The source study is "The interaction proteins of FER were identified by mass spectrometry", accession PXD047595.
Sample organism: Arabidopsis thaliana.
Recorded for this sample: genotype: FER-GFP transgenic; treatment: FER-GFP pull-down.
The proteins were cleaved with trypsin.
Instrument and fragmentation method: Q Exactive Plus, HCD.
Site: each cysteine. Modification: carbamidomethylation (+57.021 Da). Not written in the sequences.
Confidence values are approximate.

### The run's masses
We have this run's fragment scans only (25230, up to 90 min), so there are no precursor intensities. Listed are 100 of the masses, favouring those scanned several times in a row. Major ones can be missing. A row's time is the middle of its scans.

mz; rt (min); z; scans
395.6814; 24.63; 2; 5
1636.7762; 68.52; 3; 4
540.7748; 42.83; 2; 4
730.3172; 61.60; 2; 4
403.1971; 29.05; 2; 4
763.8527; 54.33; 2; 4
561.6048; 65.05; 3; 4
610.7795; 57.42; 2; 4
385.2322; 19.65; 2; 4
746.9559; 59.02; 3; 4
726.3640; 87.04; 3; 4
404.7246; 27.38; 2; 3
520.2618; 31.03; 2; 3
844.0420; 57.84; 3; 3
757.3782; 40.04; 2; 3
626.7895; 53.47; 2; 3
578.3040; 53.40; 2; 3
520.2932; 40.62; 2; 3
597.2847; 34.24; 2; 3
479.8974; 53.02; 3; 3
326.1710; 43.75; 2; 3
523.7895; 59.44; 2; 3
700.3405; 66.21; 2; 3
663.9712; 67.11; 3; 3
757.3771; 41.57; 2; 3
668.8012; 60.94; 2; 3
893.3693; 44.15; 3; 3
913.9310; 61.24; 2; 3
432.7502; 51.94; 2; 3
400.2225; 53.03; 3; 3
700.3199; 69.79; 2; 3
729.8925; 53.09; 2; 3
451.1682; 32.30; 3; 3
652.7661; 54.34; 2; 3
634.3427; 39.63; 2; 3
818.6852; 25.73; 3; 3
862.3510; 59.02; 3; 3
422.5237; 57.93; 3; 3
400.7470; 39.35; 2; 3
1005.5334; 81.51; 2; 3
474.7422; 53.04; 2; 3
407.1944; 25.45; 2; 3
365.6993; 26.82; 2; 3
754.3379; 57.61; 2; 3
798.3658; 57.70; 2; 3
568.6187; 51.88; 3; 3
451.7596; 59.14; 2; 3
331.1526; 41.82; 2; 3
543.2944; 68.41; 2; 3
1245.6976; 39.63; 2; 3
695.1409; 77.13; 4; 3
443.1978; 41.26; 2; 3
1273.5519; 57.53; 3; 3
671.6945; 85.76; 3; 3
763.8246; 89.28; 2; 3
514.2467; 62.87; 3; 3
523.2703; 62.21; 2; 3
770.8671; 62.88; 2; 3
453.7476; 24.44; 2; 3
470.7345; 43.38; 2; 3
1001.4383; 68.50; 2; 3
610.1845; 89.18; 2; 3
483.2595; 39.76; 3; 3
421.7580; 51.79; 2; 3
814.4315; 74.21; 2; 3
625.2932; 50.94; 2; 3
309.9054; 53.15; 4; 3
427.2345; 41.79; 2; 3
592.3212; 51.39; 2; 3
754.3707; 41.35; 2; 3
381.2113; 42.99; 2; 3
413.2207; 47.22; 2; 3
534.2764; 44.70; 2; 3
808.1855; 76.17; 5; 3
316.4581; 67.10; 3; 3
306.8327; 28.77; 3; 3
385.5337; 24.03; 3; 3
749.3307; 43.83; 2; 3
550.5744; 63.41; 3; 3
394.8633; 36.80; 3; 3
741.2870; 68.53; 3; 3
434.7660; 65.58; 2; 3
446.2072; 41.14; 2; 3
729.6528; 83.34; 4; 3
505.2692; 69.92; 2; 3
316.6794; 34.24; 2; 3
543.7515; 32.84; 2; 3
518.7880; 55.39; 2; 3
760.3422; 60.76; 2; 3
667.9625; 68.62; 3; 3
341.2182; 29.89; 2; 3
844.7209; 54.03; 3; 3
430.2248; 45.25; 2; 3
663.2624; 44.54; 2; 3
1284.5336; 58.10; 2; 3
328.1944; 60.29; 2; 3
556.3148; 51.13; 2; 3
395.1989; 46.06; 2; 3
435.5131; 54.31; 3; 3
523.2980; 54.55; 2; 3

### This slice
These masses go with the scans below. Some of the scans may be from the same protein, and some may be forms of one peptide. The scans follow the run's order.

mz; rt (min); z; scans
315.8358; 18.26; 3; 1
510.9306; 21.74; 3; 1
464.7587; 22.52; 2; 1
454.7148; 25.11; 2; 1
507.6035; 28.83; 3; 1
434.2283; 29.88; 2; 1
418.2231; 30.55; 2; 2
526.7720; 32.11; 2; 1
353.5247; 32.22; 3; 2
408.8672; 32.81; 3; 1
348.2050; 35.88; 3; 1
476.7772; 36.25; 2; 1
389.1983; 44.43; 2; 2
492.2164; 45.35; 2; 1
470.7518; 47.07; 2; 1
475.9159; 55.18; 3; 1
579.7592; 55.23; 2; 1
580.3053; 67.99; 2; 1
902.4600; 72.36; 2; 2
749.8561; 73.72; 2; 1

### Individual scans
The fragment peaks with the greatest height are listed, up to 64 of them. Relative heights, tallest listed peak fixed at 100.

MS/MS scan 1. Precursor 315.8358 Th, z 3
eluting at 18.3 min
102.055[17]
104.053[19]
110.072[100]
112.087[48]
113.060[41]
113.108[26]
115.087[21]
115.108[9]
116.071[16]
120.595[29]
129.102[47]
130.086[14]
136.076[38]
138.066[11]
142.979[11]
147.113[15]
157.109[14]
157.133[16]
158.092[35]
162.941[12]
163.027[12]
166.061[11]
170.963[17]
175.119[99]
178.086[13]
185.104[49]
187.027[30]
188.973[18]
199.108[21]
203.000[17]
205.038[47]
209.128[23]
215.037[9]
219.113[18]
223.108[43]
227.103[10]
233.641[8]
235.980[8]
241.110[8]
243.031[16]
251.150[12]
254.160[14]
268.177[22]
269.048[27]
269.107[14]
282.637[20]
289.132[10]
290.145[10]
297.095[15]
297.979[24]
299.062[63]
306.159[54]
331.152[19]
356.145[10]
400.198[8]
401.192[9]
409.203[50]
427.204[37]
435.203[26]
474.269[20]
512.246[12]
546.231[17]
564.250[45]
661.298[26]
What each peak is: 175.119: y1 | 306.159: y2 | 435.203: y3 | 564.250: y4 | 661.298: y5 | 331.152: y5++ | 409.203: y6++ | 157.109: y1-H2O | 158.092: y1-NH3 | 289.132: y2-NH3 | 546.231: y4-H2O | 400.198: y6-H2O++ | 268.177: b2-NH3 | 356.145: int. PEE | 512.246: int. RPEE | 102.055: Imm-E | 104.053: Imm-M | 112.087: Imm-R-NH3
Likeliest peptide: KRPEEMR (99%)
From: Serine/arginine-rich SC35-like splicing factor SCL30 (SCL30, Q8L3X8)

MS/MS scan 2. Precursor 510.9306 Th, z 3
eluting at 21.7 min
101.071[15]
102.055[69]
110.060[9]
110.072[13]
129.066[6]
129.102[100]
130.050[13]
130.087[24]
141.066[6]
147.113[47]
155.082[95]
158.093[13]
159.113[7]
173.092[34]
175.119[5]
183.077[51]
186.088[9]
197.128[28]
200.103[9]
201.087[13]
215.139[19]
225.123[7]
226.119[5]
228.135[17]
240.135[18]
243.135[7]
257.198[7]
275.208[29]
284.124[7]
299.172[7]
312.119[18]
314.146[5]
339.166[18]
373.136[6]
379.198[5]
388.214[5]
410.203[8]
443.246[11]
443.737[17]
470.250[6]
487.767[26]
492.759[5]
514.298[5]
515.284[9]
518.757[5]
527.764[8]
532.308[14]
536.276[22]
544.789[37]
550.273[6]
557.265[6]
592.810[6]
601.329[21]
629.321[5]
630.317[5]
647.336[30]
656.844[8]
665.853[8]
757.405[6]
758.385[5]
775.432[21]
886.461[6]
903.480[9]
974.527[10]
What each peak is: 147.113: y1 | 275.208: y2 | 532.308: y4 | 647.336: y5 | 775.432: y6 | 974.527: y8 | 487.767: y8++ | 544.789: y9++ | 601.329: y10++ | 665.853: y11++ | 201.087: b2 | 129.102: y1-H2O | 130.087: y1-NH3 | 257.198: y2-H2O | 514.298: y4-H2O | 515.284: y4-NH3 | 629.321: y5-H2O | 886.461: y7-NH3 | 443.246: y7-H2O++ | 443.737: y7-NH3++ | 536.276: y9-NH3++ | 656.844: y11-H2O++ | 183.077: b2-H2O | 312.119: b3-H2O | 102.055: a1 | 173.092: a2 | 158.093: int. NA-CO | 186.088: int. NA | 200.103: int. AQ | 215.139: int. EL-CO | 225.123: int. EL-H2O | 228.135: int. LN | 243.135: int. EL | 299.172: int. LNA | 314.146: int. NAQ | 373.136: int. DQE | 101.071: Imm-Q
Likeliest peptide: EAELNAQKDQEKK (99%)
From: Heat shock 70 kDa protein 9, mitochondrial (HSP70-9, Q8GUM2)

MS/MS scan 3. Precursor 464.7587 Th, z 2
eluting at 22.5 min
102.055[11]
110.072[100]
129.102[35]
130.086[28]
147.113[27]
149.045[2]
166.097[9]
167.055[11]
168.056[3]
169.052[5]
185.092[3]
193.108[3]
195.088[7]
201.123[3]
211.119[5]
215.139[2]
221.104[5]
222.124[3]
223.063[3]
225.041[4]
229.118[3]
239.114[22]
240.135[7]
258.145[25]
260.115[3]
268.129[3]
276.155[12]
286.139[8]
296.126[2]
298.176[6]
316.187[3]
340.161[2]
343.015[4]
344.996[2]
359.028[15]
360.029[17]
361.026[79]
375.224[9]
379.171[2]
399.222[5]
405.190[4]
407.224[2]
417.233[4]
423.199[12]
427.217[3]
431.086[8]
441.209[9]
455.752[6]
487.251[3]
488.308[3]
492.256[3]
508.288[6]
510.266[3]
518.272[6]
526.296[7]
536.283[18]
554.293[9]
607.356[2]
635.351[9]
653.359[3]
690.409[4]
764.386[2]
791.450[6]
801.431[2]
What each peak is: 147.113: y1 | 276.155: y2 | 375.224: y3 | 488.308: y4 | 690.409: y6 | 791.450: y7 | 239.114: b2 | 340.161: b3 | 441.209: b4 | 554.293: b5 | 653.359: b6 | 129.102: y1-H2O | 130.086: y1-NH3 | 258.145: y2-H2O | 221.104: b2-H2O | 423.199: b4-H2O | 536.283: b5-H2O | 635.351: b6-H2O | 211.119: a2 | 526.296: a5 | 455.752: prec-H2O++ | 201.123: int. VE-CO | 215.139: int. TI | 229.118: int. VE | 298.176: int. TTI-H2O | 316.187: int. TTI | 417.233: int. TTTI | 102.055: Imm-E | 110.072: Imm-H
Likeliest peptide: HTTTIVEK (99%)
From: V-type proton ATPase subunit d1 (VHA-d1, Q9LJI5) (or a close relative)

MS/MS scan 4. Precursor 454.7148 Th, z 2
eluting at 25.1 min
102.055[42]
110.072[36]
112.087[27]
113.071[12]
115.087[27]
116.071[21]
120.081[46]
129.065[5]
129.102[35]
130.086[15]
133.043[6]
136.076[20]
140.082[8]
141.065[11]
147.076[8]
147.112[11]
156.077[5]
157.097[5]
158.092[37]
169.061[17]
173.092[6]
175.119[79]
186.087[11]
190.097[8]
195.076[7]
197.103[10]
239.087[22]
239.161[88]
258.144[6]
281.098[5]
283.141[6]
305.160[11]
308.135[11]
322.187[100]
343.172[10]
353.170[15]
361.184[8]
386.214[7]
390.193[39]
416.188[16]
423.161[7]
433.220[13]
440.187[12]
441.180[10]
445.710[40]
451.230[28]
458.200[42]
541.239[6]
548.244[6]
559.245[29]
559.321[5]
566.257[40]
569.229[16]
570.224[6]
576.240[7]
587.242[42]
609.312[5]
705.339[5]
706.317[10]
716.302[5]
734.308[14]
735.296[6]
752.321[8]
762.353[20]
What each peak is: 175.119: y1 | 322.187: y2 | 451.230: y3 | 566.257: y4 | 343.172: b3 | 458.200: b4 | 587.242: b5 | 734.308: b6 | 158.092: y1-NH3 | 305.160: y2-NH3 | 433.220: y3-H2O | 548.244: y4-H2O | 197.103: b2-NH3 | 440.187: b4-H2O | 569.229: b5-H2O | 716.302: b6-H2O | 559.245: a5 | 706.317: a6 | 445.710: prec-H2O++ | 102.055: Imm-E | 112.087: Imm-R-NH3 | 120.081: Imm-F
Likeliest peptide: GREN[Deamidated]EFR (90%)
From: Translation initiation factor IF3-2, chloroplastic (IF3-2, O82234) (or a close relative)

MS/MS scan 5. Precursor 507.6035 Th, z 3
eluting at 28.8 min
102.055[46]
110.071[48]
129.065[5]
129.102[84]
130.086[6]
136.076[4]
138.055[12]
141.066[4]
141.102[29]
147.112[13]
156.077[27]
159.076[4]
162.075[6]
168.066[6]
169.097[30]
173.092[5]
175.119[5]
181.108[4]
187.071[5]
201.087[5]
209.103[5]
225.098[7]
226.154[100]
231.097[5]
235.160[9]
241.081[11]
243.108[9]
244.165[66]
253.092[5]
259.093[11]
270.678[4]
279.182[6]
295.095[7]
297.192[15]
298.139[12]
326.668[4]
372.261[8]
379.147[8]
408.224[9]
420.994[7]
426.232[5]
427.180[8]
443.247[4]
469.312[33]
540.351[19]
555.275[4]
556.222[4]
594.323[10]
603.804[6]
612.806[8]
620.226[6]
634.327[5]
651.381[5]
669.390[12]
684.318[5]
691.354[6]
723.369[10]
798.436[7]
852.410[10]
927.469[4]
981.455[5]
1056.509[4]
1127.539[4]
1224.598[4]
What each peak is: 147.112: y1 | 244.165: y2 | 372.261: y3 | 469.312: y4 | 235.160: y4++ | 540.351: y5 | 270.678: y5++ | 669.390: y6 | 798.436: y7 | 927.469: y8 | 1056.509: y9 | 1127.539: y10 | 1224.598: y11 | 612.806: y11++ | 169.097: b2 | 297.192: b3 | 594.323: b6 | 723.369: b7 | 852.410: b8 | 981.455: b9 | 129.102: y1-H2O | 130.086: y1-NH3 | 226.154: y2-H2O | 651.381: y6-H2O | 555.275: y10-H2O++ | 603.804: y11-H2O++ | 279.182: b3-H2O | 141.102: a2 | 298.139: int. PAE | 426.232: int. KPAE | 427.180: int. PAEE | 556.222: int. PAEEE | 102.055: Imm-E
Likeliest peptide: APKPAEEEEAPKPK (99%)
From: Probable elongation factor 1-gamma 2 (At1g57720, Q9FVT2)

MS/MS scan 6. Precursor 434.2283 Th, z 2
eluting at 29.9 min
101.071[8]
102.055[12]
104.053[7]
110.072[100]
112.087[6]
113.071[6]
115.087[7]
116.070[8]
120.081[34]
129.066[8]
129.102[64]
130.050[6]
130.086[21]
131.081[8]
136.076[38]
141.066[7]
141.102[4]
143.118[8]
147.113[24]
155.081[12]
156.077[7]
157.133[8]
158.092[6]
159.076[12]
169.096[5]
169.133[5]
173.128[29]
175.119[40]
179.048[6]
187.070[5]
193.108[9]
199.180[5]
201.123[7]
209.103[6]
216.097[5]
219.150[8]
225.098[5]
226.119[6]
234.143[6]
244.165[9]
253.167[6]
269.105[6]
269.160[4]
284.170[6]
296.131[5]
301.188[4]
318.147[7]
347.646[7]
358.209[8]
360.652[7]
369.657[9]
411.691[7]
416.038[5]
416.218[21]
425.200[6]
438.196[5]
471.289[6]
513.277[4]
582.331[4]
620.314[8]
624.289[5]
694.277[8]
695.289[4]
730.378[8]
What each peak is: 147.113: y1 | 244.165: y2 | 301.188: y3 | 358.209: y4 | 471.289: y5 | 730.378: y7 | 269.105: b2 | 624.289: b6 | 129.102: y1-H2O | 130.086: y1-NH3 | 582.331: y6-NH3 | 101.071: Imm-Q | 104.053: Imm-M | 110.072: Imm-H
Likeliest peptide: HMQLGGPK (99%)
From: Acetyl-CoA carboxylase 1 (ACC1, Q38970) (or a close relative)

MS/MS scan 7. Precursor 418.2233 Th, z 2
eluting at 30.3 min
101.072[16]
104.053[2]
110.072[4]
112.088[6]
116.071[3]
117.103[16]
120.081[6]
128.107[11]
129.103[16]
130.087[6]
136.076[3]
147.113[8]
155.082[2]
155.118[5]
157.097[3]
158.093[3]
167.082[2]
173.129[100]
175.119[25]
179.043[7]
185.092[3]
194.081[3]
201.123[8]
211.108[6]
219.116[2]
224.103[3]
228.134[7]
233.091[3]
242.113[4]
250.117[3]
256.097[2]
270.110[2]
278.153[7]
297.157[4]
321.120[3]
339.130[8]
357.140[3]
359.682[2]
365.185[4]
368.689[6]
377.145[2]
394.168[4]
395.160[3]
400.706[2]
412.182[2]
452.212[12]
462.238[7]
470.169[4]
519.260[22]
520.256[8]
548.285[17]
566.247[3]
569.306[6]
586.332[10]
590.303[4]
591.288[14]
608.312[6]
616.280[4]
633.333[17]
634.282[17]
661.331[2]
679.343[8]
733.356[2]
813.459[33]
What each peak is: 175.119: y1 | 608.312: y5 | 228.134: b2 | 462.238: b4 | 590.303: b5 | 661.331: b6 | 158.093: y1-NH3 | 591.288: y5-NH3 | 211.108: b2-NH3 | 297.157: b3-H2O | 633.333: a6 | 101.072: Imm-Q | 112.088: Imm-R-NH3 | 120.081: Imm-F
Likeliest peptide: INSFQAR (55%)

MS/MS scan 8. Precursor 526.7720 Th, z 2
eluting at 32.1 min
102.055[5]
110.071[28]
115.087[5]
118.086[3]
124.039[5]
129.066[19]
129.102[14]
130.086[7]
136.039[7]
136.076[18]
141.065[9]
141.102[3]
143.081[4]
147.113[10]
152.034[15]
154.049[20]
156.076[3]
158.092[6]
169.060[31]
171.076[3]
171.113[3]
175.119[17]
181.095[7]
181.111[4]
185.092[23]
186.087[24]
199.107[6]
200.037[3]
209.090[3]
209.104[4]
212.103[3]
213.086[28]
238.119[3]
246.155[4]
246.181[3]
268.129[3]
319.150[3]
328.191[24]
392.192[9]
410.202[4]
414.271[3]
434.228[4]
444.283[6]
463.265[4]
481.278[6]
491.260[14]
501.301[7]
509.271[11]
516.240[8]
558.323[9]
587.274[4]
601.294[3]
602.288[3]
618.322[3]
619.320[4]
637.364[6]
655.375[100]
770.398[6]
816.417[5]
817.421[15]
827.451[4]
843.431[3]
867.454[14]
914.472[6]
What each peak is: 147.113: y1 | 246.181: y2 | 444.283: y4 | 501.301: y5 | 558.323: y6 | 655.375: y7 | 328.191: y7++ | 770.398: y8 | 867.454: y9 | 434.228: y9++ | 186.087: b2 | 129.102: y1-H2O | 130.086: y1-NH3 | 637.364: y7-H2O | 169.060: b2-NH3 | 158.092: a2 | 171.113: int. PT-CO | 181.095: int. PT-H2O | 185.092: int. PD-CO | 199.107: int. PT | 212.103: int. PGG | 213.086: int. PD | 410.202: int. PGGPT | 509.271: int. PGGPTV
Likeliest peptide: GQPDPGGPTVK (99%)
From: UPF0603 protein At1g54780, chloroplastic (At1g54780, Q9ZVL6)

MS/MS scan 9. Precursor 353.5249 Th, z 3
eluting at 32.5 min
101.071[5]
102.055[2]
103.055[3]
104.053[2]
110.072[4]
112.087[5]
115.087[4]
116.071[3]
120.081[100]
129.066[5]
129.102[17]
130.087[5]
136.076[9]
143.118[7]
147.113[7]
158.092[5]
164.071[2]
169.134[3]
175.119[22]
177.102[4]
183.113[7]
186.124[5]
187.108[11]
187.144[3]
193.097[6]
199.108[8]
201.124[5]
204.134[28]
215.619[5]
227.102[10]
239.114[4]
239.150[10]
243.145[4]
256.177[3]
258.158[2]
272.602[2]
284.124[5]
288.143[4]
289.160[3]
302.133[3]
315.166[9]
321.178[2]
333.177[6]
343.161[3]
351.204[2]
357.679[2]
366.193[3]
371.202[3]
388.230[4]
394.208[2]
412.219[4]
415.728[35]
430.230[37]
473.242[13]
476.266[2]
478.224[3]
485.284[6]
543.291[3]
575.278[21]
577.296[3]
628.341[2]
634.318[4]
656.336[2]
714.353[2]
What each peak is: 175.119: y1 | 478.224: y4 | 575.278: y5 | 288.143: y5++ | 366.193: y6++ | 415.728: y7++ | 473.242: y8++ | 158.092: y1-NH3 | 714.353: y6-NH3 | 357.679: y6-NH3++ | 201.124: a2 | 371.202: int. DVR | 102.055: Imm-E | 112.087: Imm-R-NH3
Likeliest peptide: LDVRPSSER (99%)
From: Rhodanese-like domain-containing protein 11, chloroplastic (STR11, Q0WWT7)

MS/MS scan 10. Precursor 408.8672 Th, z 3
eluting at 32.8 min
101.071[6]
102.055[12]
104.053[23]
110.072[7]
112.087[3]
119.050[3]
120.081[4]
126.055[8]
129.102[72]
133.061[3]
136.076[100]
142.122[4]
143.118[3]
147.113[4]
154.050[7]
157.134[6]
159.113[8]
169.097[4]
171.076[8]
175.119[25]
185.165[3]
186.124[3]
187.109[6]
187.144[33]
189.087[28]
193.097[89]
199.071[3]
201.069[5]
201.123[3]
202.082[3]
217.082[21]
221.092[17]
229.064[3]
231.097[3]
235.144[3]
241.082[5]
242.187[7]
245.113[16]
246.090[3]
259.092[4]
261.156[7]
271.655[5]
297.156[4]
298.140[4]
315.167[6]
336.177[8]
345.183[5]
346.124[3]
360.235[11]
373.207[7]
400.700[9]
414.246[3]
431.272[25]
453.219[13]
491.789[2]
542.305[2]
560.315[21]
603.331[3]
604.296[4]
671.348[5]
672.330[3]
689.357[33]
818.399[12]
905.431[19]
What each peak is: 175.119: y1 | 360.235: y3 | 431.272: y4 | 560.315: y5 | 689.357: y6 | 345.183: y6++ | 818.399: y7 | 905.431: y8 | 453.219: y8++ | 221.092: b2 | 414.246: y4-NH3 | 542.305: y5-H2O | 271.655: y5-H2O++ | 671.348: y6-H2O | 672.330: y6-NH3 | 336.177: y6-H2O++ | 400.700: y7-H2O++ | 193.097: a2 | 159.113: int. VS-CO | 169.097: int. VS-H2O | 186.124: int. GK | 187.109: int. VS | 189.087: int. SE-CO | 199.071: int. SE-H2O | 217.082: int. SE | 231.097: int. EE-CO | 241.082: int. EE-H2O | 259.092: int. EE | 346.124: int. SEE | 102.055: Imm-E | 112.087: Imm-R-NH3 | 136.076: Imm-Y
Likeliest peptide: GYVSEEEAGKR (99%)
From: Protochlorophyllide reductase C, chloroplastic (PORC, O48741)

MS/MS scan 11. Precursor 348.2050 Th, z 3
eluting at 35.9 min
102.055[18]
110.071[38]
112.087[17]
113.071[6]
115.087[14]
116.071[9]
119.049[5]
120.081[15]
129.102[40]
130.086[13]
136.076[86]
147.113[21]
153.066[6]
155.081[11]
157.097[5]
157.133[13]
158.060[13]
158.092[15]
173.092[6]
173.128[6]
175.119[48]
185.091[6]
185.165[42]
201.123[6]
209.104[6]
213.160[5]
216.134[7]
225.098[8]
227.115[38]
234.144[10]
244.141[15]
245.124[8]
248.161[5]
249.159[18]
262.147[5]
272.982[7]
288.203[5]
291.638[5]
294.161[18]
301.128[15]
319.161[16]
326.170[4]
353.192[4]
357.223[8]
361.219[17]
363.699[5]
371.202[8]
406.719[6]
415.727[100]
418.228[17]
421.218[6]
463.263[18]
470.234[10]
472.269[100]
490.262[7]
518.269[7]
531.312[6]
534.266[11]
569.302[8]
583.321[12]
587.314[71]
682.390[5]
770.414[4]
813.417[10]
What each peak is: 175.119: y1 | 262.147: y2 | 361.219: y3 | 490.262: y4 | 587.314: y5 | 294.161: y5++ | 415.727: y7++ | 472.269: y8++ | 213.160: b2 | 682.390: b6 | 158.092: y1-NH3 | 244.141: y2-H2O | 245.124: y2-NH3 | 569.302: y5-H2O | 363.699: y6-NH3++ | 813.417: y7-NH3 | 406.719: y7-H2O++ | 463.263: y8-H2O++ | 185.165: a2 | 173.128: int. LS-CO | 201.123: int. LS | 326.170: int. PEV | 357.223: int. LSR | 470.234: int. SRPE | 102.055: Imm-E | 112.087: Imm-R-NH3
Likeliest peptide: VLSRPEVSR (99%)
From: Prohibitin-3, mitochondrial (PHB3, O04331)

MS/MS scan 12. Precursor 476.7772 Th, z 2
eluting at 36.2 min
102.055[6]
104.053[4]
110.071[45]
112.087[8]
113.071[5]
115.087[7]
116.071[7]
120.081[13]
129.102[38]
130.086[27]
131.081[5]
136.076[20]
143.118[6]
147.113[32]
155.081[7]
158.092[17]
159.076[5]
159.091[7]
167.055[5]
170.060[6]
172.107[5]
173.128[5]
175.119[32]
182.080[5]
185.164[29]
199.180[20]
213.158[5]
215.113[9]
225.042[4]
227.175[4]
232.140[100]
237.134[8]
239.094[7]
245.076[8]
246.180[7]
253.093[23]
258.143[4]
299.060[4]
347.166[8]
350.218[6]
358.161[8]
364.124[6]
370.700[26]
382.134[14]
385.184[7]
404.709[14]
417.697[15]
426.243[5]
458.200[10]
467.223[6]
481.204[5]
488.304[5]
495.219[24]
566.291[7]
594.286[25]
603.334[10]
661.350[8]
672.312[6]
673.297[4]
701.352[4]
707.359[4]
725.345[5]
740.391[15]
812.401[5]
What each peak is: 147.113: y1 | 246.180: y2 | 488.304: y4 | 603.334: y5 | 740.391: y6 | 370.700: y6++ | 213.158: b2 | 350.218: b3 | 594.286: b5 | 129.102: y1-H2O | 130.086: y1-NH3 | 185.164: a2 | 566.291: a5 | 358.161: int. DEL | 364.124: int. HDE-H2O | 382.134: int. HDE | 481.204: int. VHDE | 495.219: int. HDEL | 102.055: Imm-E | 110.071: Imm-H
Likeliest peptide: IVHDELVK (99%)
From: Signal recognition particle subunit SRP54, chloroplastic (FFC, P37107)

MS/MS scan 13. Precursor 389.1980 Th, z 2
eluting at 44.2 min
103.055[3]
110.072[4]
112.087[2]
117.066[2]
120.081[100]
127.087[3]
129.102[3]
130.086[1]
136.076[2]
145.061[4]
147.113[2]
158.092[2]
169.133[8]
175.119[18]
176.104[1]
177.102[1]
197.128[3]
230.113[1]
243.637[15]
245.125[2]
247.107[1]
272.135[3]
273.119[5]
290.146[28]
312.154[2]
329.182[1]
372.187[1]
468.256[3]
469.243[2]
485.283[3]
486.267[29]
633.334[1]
What each peak is: 175.119: y1 | 290.146: y2 | 486.267: y4 | 243.637: y4++ | 633.334: y5 | 145.061: b2 | 158.092: y1-NH3 | 272.135: y2-H2O | 273.119: y2-NH3 | 468.256: y4-H2O | 469.243: y4-NH3 | 117.066: a2 | 169.133: int. VP-CO | 197.128: int. VP | 312.154: int. VPD | 112.087: Imm-R-NH3 | 120.081: Imm-F
Likeliest peptide: SGFVPDR (50%) or SGFPVDR (35%)
These differ by one swap of neighbours.
From: Putative pentatricopeptide repeat-containing protein At5g06400, mitochondrial (At5g06400, Q9FNG8), if the peptide is right

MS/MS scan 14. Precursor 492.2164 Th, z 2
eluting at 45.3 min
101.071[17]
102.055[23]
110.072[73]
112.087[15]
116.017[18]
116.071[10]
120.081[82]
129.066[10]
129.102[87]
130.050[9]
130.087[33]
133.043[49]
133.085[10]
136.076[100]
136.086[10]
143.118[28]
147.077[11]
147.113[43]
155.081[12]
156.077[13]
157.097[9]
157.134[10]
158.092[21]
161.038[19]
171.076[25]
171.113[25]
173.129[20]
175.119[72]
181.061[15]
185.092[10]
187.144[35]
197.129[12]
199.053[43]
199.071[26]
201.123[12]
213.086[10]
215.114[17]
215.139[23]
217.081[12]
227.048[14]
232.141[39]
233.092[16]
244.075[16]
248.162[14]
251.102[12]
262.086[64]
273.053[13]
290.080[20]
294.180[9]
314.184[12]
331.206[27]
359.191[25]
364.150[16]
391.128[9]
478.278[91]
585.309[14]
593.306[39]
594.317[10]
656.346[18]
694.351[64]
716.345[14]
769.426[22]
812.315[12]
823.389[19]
What each peak is: 175.119: y1 | 232.141: y2 | 331.206: y3 | 478.278: y4 | 593.306: y5 | 694.351: y6 | 823.389: y7 | 290.080: b2 | 391.128: b3 | 158.092: y1-NH3 | 215.114: y2-NH3 | 314.184: y3-NH3 | 133.043: a1 | 262.086: a2 | 364.150: int. TDF | 102.055: Imm-E | 112.087: Imm-R-NH3 | 120.081: Imm-F
Likeliest peptide: CETDFVGR (99%)
From: Polyprotein of EF-Ts, chloroplastic (PETs, Q9SZD6)

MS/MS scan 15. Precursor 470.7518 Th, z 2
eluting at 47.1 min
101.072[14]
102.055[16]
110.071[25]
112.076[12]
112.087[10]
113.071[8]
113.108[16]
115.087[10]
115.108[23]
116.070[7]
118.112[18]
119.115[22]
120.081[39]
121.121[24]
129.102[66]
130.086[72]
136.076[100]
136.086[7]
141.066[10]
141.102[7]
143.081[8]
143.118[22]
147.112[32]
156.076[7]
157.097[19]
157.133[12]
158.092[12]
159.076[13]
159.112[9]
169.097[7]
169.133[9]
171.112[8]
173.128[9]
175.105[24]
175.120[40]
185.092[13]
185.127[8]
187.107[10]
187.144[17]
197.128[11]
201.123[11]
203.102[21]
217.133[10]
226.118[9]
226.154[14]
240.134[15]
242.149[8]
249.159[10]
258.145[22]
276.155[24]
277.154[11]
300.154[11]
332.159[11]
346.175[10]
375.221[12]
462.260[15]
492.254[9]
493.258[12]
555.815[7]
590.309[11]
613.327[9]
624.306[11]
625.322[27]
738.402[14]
What each peak is: 147.112: y1 | 276.155: y2 | 375.221: y3 | 462.260: y4 | 625.322: y5 | 738.402: y6 | 203.102: b2 | 129.102: y1-H2O | 130.086: y1-NH3 | 258.145: y2-H2O | 185.092: b2-H2O | 175.105: a2 | 102.055: Imm-E | 136.076: Imm-Y
Likeliest peptide: TTIYSVEK (99%)
From: Heat shock 70 kDa protein 9, mitochondrial (HSP70-9, Q8GUM2)

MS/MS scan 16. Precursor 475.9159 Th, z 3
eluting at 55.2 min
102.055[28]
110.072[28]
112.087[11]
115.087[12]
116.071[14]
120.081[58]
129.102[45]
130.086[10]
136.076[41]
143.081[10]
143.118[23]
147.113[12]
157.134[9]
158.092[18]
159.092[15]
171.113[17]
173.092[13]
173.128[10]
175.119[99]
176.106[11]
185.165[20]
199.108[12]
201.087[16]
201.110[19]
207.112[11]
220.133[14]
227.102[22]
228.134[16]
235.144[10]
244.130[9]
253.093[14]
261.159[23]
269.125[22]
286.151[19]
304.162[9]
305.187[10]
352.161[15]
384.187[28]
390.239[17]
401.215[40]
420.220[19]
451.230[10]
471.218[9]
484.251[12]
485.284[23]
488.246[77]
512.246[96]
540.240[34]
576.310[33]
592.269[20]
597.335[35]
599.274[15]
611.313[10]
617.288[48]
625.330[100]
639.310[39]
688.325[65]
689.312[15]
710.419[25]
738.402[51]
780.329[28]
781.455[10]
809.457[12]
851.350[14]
What each peak is: 175.119: y1 | 304.162: y2 | 401.215: y3 | 201.110: y3++ | 488.246: y4 | 617.288: y5 | 688.325: y6 | 286.151: b2 | 512.246: b4 | 625.330: b5 | 809.457: b7 | 158.092: y1-NH3 | 384.187: y3-NH3 | 471.218: y4-NH3 | 599.274: y5-H2O | 269.125: b2-NH3 | 102.055: a1 | 484.251: a4 | 597.335: a5 | 781.455: a7 | 173.092: int. AE-CO | 199.108: int. PE-CO | 201.087: int. AE | 227.102: int. PE | 112.087: Imm-R-NH3
Likeliest peptide: ERPELLAESPER (99%)
From: Signal recognition particle subunit SRP54, chloroplastic (FFC, P37107)

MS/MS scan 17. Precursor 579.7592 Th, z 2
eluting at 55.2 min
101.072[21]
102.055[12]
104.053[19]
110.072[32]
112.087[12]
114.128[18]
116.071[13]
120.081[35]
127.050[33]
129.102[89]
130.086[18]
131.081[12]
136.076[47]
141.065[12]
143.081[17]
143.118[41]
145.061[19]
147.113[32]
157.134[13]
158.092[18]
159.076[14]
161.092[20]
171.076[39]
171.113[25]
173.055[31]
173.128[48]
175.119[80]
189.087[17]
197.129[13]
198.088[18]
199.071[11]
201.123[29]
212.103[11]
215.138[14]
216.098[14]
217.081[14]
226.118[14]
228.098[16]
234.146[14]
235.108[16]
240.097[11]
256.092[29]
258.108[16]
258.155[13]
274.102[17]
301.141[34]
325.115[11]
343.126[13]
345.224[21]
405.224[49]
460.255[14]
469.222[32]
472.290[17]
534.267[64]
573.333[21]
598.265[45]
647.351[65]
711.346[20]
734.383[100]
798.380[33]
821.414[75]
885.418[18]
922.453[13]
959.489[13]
What each peak is: 175.119: y1 | 469.222: y3 | 598.265: y4 | 711.346: y5 | 798.380: y6 | 885.418: y7 | 173.055: b2 | 274.102: b3 | 158.092: y1-NH3 | 258.155: y2-CH4SO | 405.224: y3-CH4SO | 534.267: y4-CH4SO | 647.351: y5-CH4SO | 734.383: y6-CH4SO | 821.414: y7-CH4SO | 256.092: b3-H2O | 343.126: b4-H2O | 145.061: a2 | 102.055: Imm-E | 104.053: Imm-M | 112.087: Imm-R-NH3 | 120.081: Imm-F
Likeliest peptide: GDTSSLEFM[Oxidation]R (99%)
From: Heat shock protein 90-5, chloroplastic (HSP90-5, Q9SIF2)

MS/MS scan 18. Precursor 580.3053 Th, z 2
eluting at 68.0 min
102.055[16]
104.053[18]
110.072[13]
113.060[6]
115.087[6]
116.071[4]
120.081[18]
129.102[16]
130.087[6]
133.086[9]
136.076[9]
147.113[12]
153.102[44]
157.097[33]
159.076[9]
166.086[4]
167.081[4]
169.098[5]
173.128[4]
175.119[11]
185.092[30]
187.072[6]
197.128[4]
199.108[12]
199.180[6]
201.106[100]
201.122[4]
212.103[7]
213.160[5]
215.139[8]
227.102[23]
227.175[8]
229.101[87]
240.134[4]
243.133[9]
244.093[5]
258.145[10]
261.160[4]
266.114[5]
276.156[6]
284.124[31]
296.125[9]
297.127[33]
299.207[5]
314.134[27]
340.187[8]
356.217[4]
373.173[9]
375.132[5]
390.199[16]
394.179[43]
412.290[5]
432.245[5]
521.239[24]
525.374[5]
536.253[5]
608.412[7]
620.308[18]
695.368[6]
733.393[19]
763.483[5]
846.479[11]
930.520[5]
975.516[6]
What each peak is: 147.113: y1 | 276.156: y2 | 390.199: y3 | 521.239: y4 | 620.308: y5 | 733.393: y6 | 846.479: y7 | 975.516: y8 | 185.092: b2 | 314.134: b3 | 129.102: y1-H2O | 130.087: y1-NH3 | 258.145: y2-H2O | 373.173: y3-NH3 | 167.081: b2-H2O | 296.125: b3-H2O | 157.097: a2 | 340.187: int. PEL | 356.217: int. ELL | 375.132: int. MNE | 102.055: Imm-E | 104.053: Imm-M
Likeliest peptide: SPELLVMNEK (99%)
From: DJ-1 protein homolog E (DJ1E, Q9ZV19)

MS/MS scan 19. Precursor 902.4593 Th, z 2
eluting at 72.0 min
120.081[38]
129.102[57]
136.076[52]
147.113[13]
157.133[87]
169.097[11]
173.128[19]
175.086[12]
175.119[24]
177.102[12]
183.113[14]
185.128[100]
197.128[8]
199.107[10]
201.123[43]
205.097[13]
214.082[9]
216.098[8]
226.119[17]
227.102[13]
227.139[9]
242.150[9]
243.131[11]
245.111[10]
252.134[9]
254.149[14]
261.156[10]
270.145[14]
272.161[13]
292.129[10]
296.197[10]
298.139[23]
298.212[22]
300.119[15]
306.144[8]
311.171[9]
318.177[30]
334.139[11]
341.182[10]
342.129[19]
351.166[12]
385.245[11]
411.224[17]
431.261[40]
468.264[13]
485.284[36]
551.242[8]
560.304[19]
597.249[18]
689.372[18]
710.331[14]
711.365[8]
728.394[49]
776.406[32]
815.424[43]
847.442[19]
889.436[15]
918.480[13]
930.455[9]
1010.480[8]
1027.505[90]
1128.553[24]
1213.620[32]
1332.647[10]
What each peak is: 147.113: y1 | 261.156: y2 | 318.177: y3 | 431.261: y4 | 560.304: y5 | 728.394: y7 | 815.424: y8 | 930.455: y9 | 1027.505: y10 | 1128.553: y11 | 1332.647: y13 | 185.128: b2 | 298.212: b3 | 385.245: b4 | 129.102: y1-H2O | 711.365: y7-NH3 | 1010.480: y10-NH3 | 157.133: a2 | 169.097: int. PA | 173.128: int. IS-CO | 177.102: int. GF-CO | 183.113: int. IS-H2O | 199.107: int. TP | 201.123: int. IS | 205.097: int. GF | 243.131: int. EL | 292.129: int. SGF | 298.139: int. PAE | 300.119: int. PDS | 306.144: int. GFT | 411.224: int. PAEL | 597.249: int. PDSPAE | 120.081: Imm-F
Likeliest peptide: AIISSGFTPDSPAELGNK (99%)
From: Heat shock protein 90-5, chloroplastic (HSP90-5, Q9SIF2)

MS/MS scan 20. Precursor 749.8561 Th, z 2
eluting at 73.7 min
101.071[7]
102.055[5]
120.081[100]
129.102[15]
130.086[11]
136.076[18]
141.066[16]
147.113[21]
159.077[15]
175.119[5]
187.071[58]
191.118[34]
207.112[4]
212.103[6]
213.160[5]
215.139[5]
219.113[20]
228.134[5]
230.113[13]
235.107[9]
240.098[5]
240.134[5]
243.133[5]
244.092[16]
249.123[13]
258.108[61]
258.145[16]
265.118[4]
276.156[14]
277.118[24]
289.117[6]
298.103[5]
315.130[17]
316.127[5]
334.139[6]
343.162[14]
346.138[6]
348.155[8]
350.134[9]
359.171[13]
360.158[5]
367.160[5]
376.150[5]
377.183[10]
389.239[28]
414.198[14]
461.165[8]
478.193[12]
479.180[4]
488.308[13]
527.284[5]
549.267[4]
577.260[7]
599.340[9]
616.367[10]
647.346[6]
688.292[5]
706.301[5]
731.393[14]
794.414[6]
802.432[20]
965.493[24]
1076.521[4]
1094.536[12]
What each peak is: 147.113: y1 | 276.156: y2 | 389.239: y3 | 488.308: y4 | 616.367: y5 | 731.393: y6 | 802.432: y7 | 965.493: y8 | 1094.536: y9 | 187.071: b2 | 258.108: b3 | 129.102: y1-H2O | 130.086: y1-NH3 | 258.145: y2-H2O | 599.340: y5-NH3 | 1076.521: y9-H2O | 240.098: b3-H2O | 159.077: a2 | 230.113: a3 | 191.118: int. AF-CO | 207.112: int. YA-CO | 213.160: int. VL | 215.139: int. LE-CO | 219.113: int. AF | 228.134: int. QV | 235.107: int. YA | 243.133: int. LE | 244.092: int. DQ | 249.123: int. FE-CO | 277.118: int. FE | 315.130: int. ADQ | 334.139: int. DAF | 343.162: int. DQV | 348.155: int. AFE | 350.134: int. YAD | 414.198: int. ADQV | 478.193: int. YADQ | 479.180: int. EYAD | 101.071: Imm-Q | 102.055: Imm-E | 120.081: Imm-F | 136.076: Imm-Y
Likeliest peptide: ADAFEYADQVLEK (99%)
From: UPF0603 protein At1g54780, chloroplastic (At1g54780, Q9ZVL6)

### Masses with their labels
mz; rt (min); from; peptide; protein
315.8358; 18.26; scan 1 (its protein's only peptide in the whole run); KRPEEMR; SCL30 (rests on one peptide)
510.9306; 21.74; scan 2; EAELNAQKDQEKK; HSP70-9
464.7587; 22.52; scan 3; HTTTIVEK; VHA-d1 (or a close relative)
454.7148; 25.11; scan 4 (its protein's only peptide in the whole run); GREN[Deamidated]EFR; IF3-2 (or a close relative) (rests on one peptide)
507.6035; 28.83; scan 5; APKPAEEEEAPKPK; At1g57720
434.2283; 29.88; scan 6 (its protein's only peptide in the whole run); HMQLGGPK; ACC1 (or a close relative) (rests on one peptide)
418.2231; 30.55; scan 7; INSFQAR (uncertain); -
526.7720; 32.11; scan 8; GQPDPGGPTVK; At1g54780
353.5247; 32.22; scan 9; LDVRPSSER; STR11
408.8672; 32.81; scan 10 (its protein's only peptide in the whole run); GYVSEEEAGKR; PORC (rests on one peptide)
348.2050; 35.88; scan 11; VLSRPEVSR; PHB3
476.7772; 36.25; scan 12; IVHDELVK; FFC
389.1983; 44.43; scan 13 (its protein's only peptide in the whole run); SGFVPDR (only a guess); At5g06400, if the peptide is right (rests on one peptide)
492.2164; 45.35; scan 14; CETDFVGR; PETs
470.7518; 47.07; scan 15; TTIYSVEK; HSP70-9
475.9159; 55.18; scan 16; ERPELLAESPER; FFC
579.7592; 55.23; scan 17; GDTSSLEFM[Oxidation]R; HSP90-5
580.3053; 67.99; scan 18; SPELLVMNEK; DJ1E
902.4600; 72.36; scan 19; AIISSGFTPDSPAELGNK; HSP90-5
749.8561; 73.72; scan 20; ADAFEYADQVLEK; At1g54780

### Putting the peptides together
- Scans 2 and 15: 2 peptides of Heat shock 70 kDa protein 9, mitochondrial (HSP70-9, Q8GUM2). These scans cover residues 562-574 and 585-592 of its 682 residues.
- Scans 8 and 20: 2 peptides of UPF0603 protein At1g54780, chloroplastic (At1g54780, Q9ZVL6). These scans cover residues 142-154 and 228-238 of its 285 residues.
- Scans 12 and 16: 2 peptides of Signal recognition particle subunit SRP54, chloroplastic (FFC, P37107). These scans cover residues 153-160 and 462-473 of its 564 residues.
- Scans 17 and 19: 2 peptides of Heat shock protein 90-5, chloroplastic (HSP90-5, Q9SIF2). These scans cover residues 661-670 and 711-728 of its 780 residues.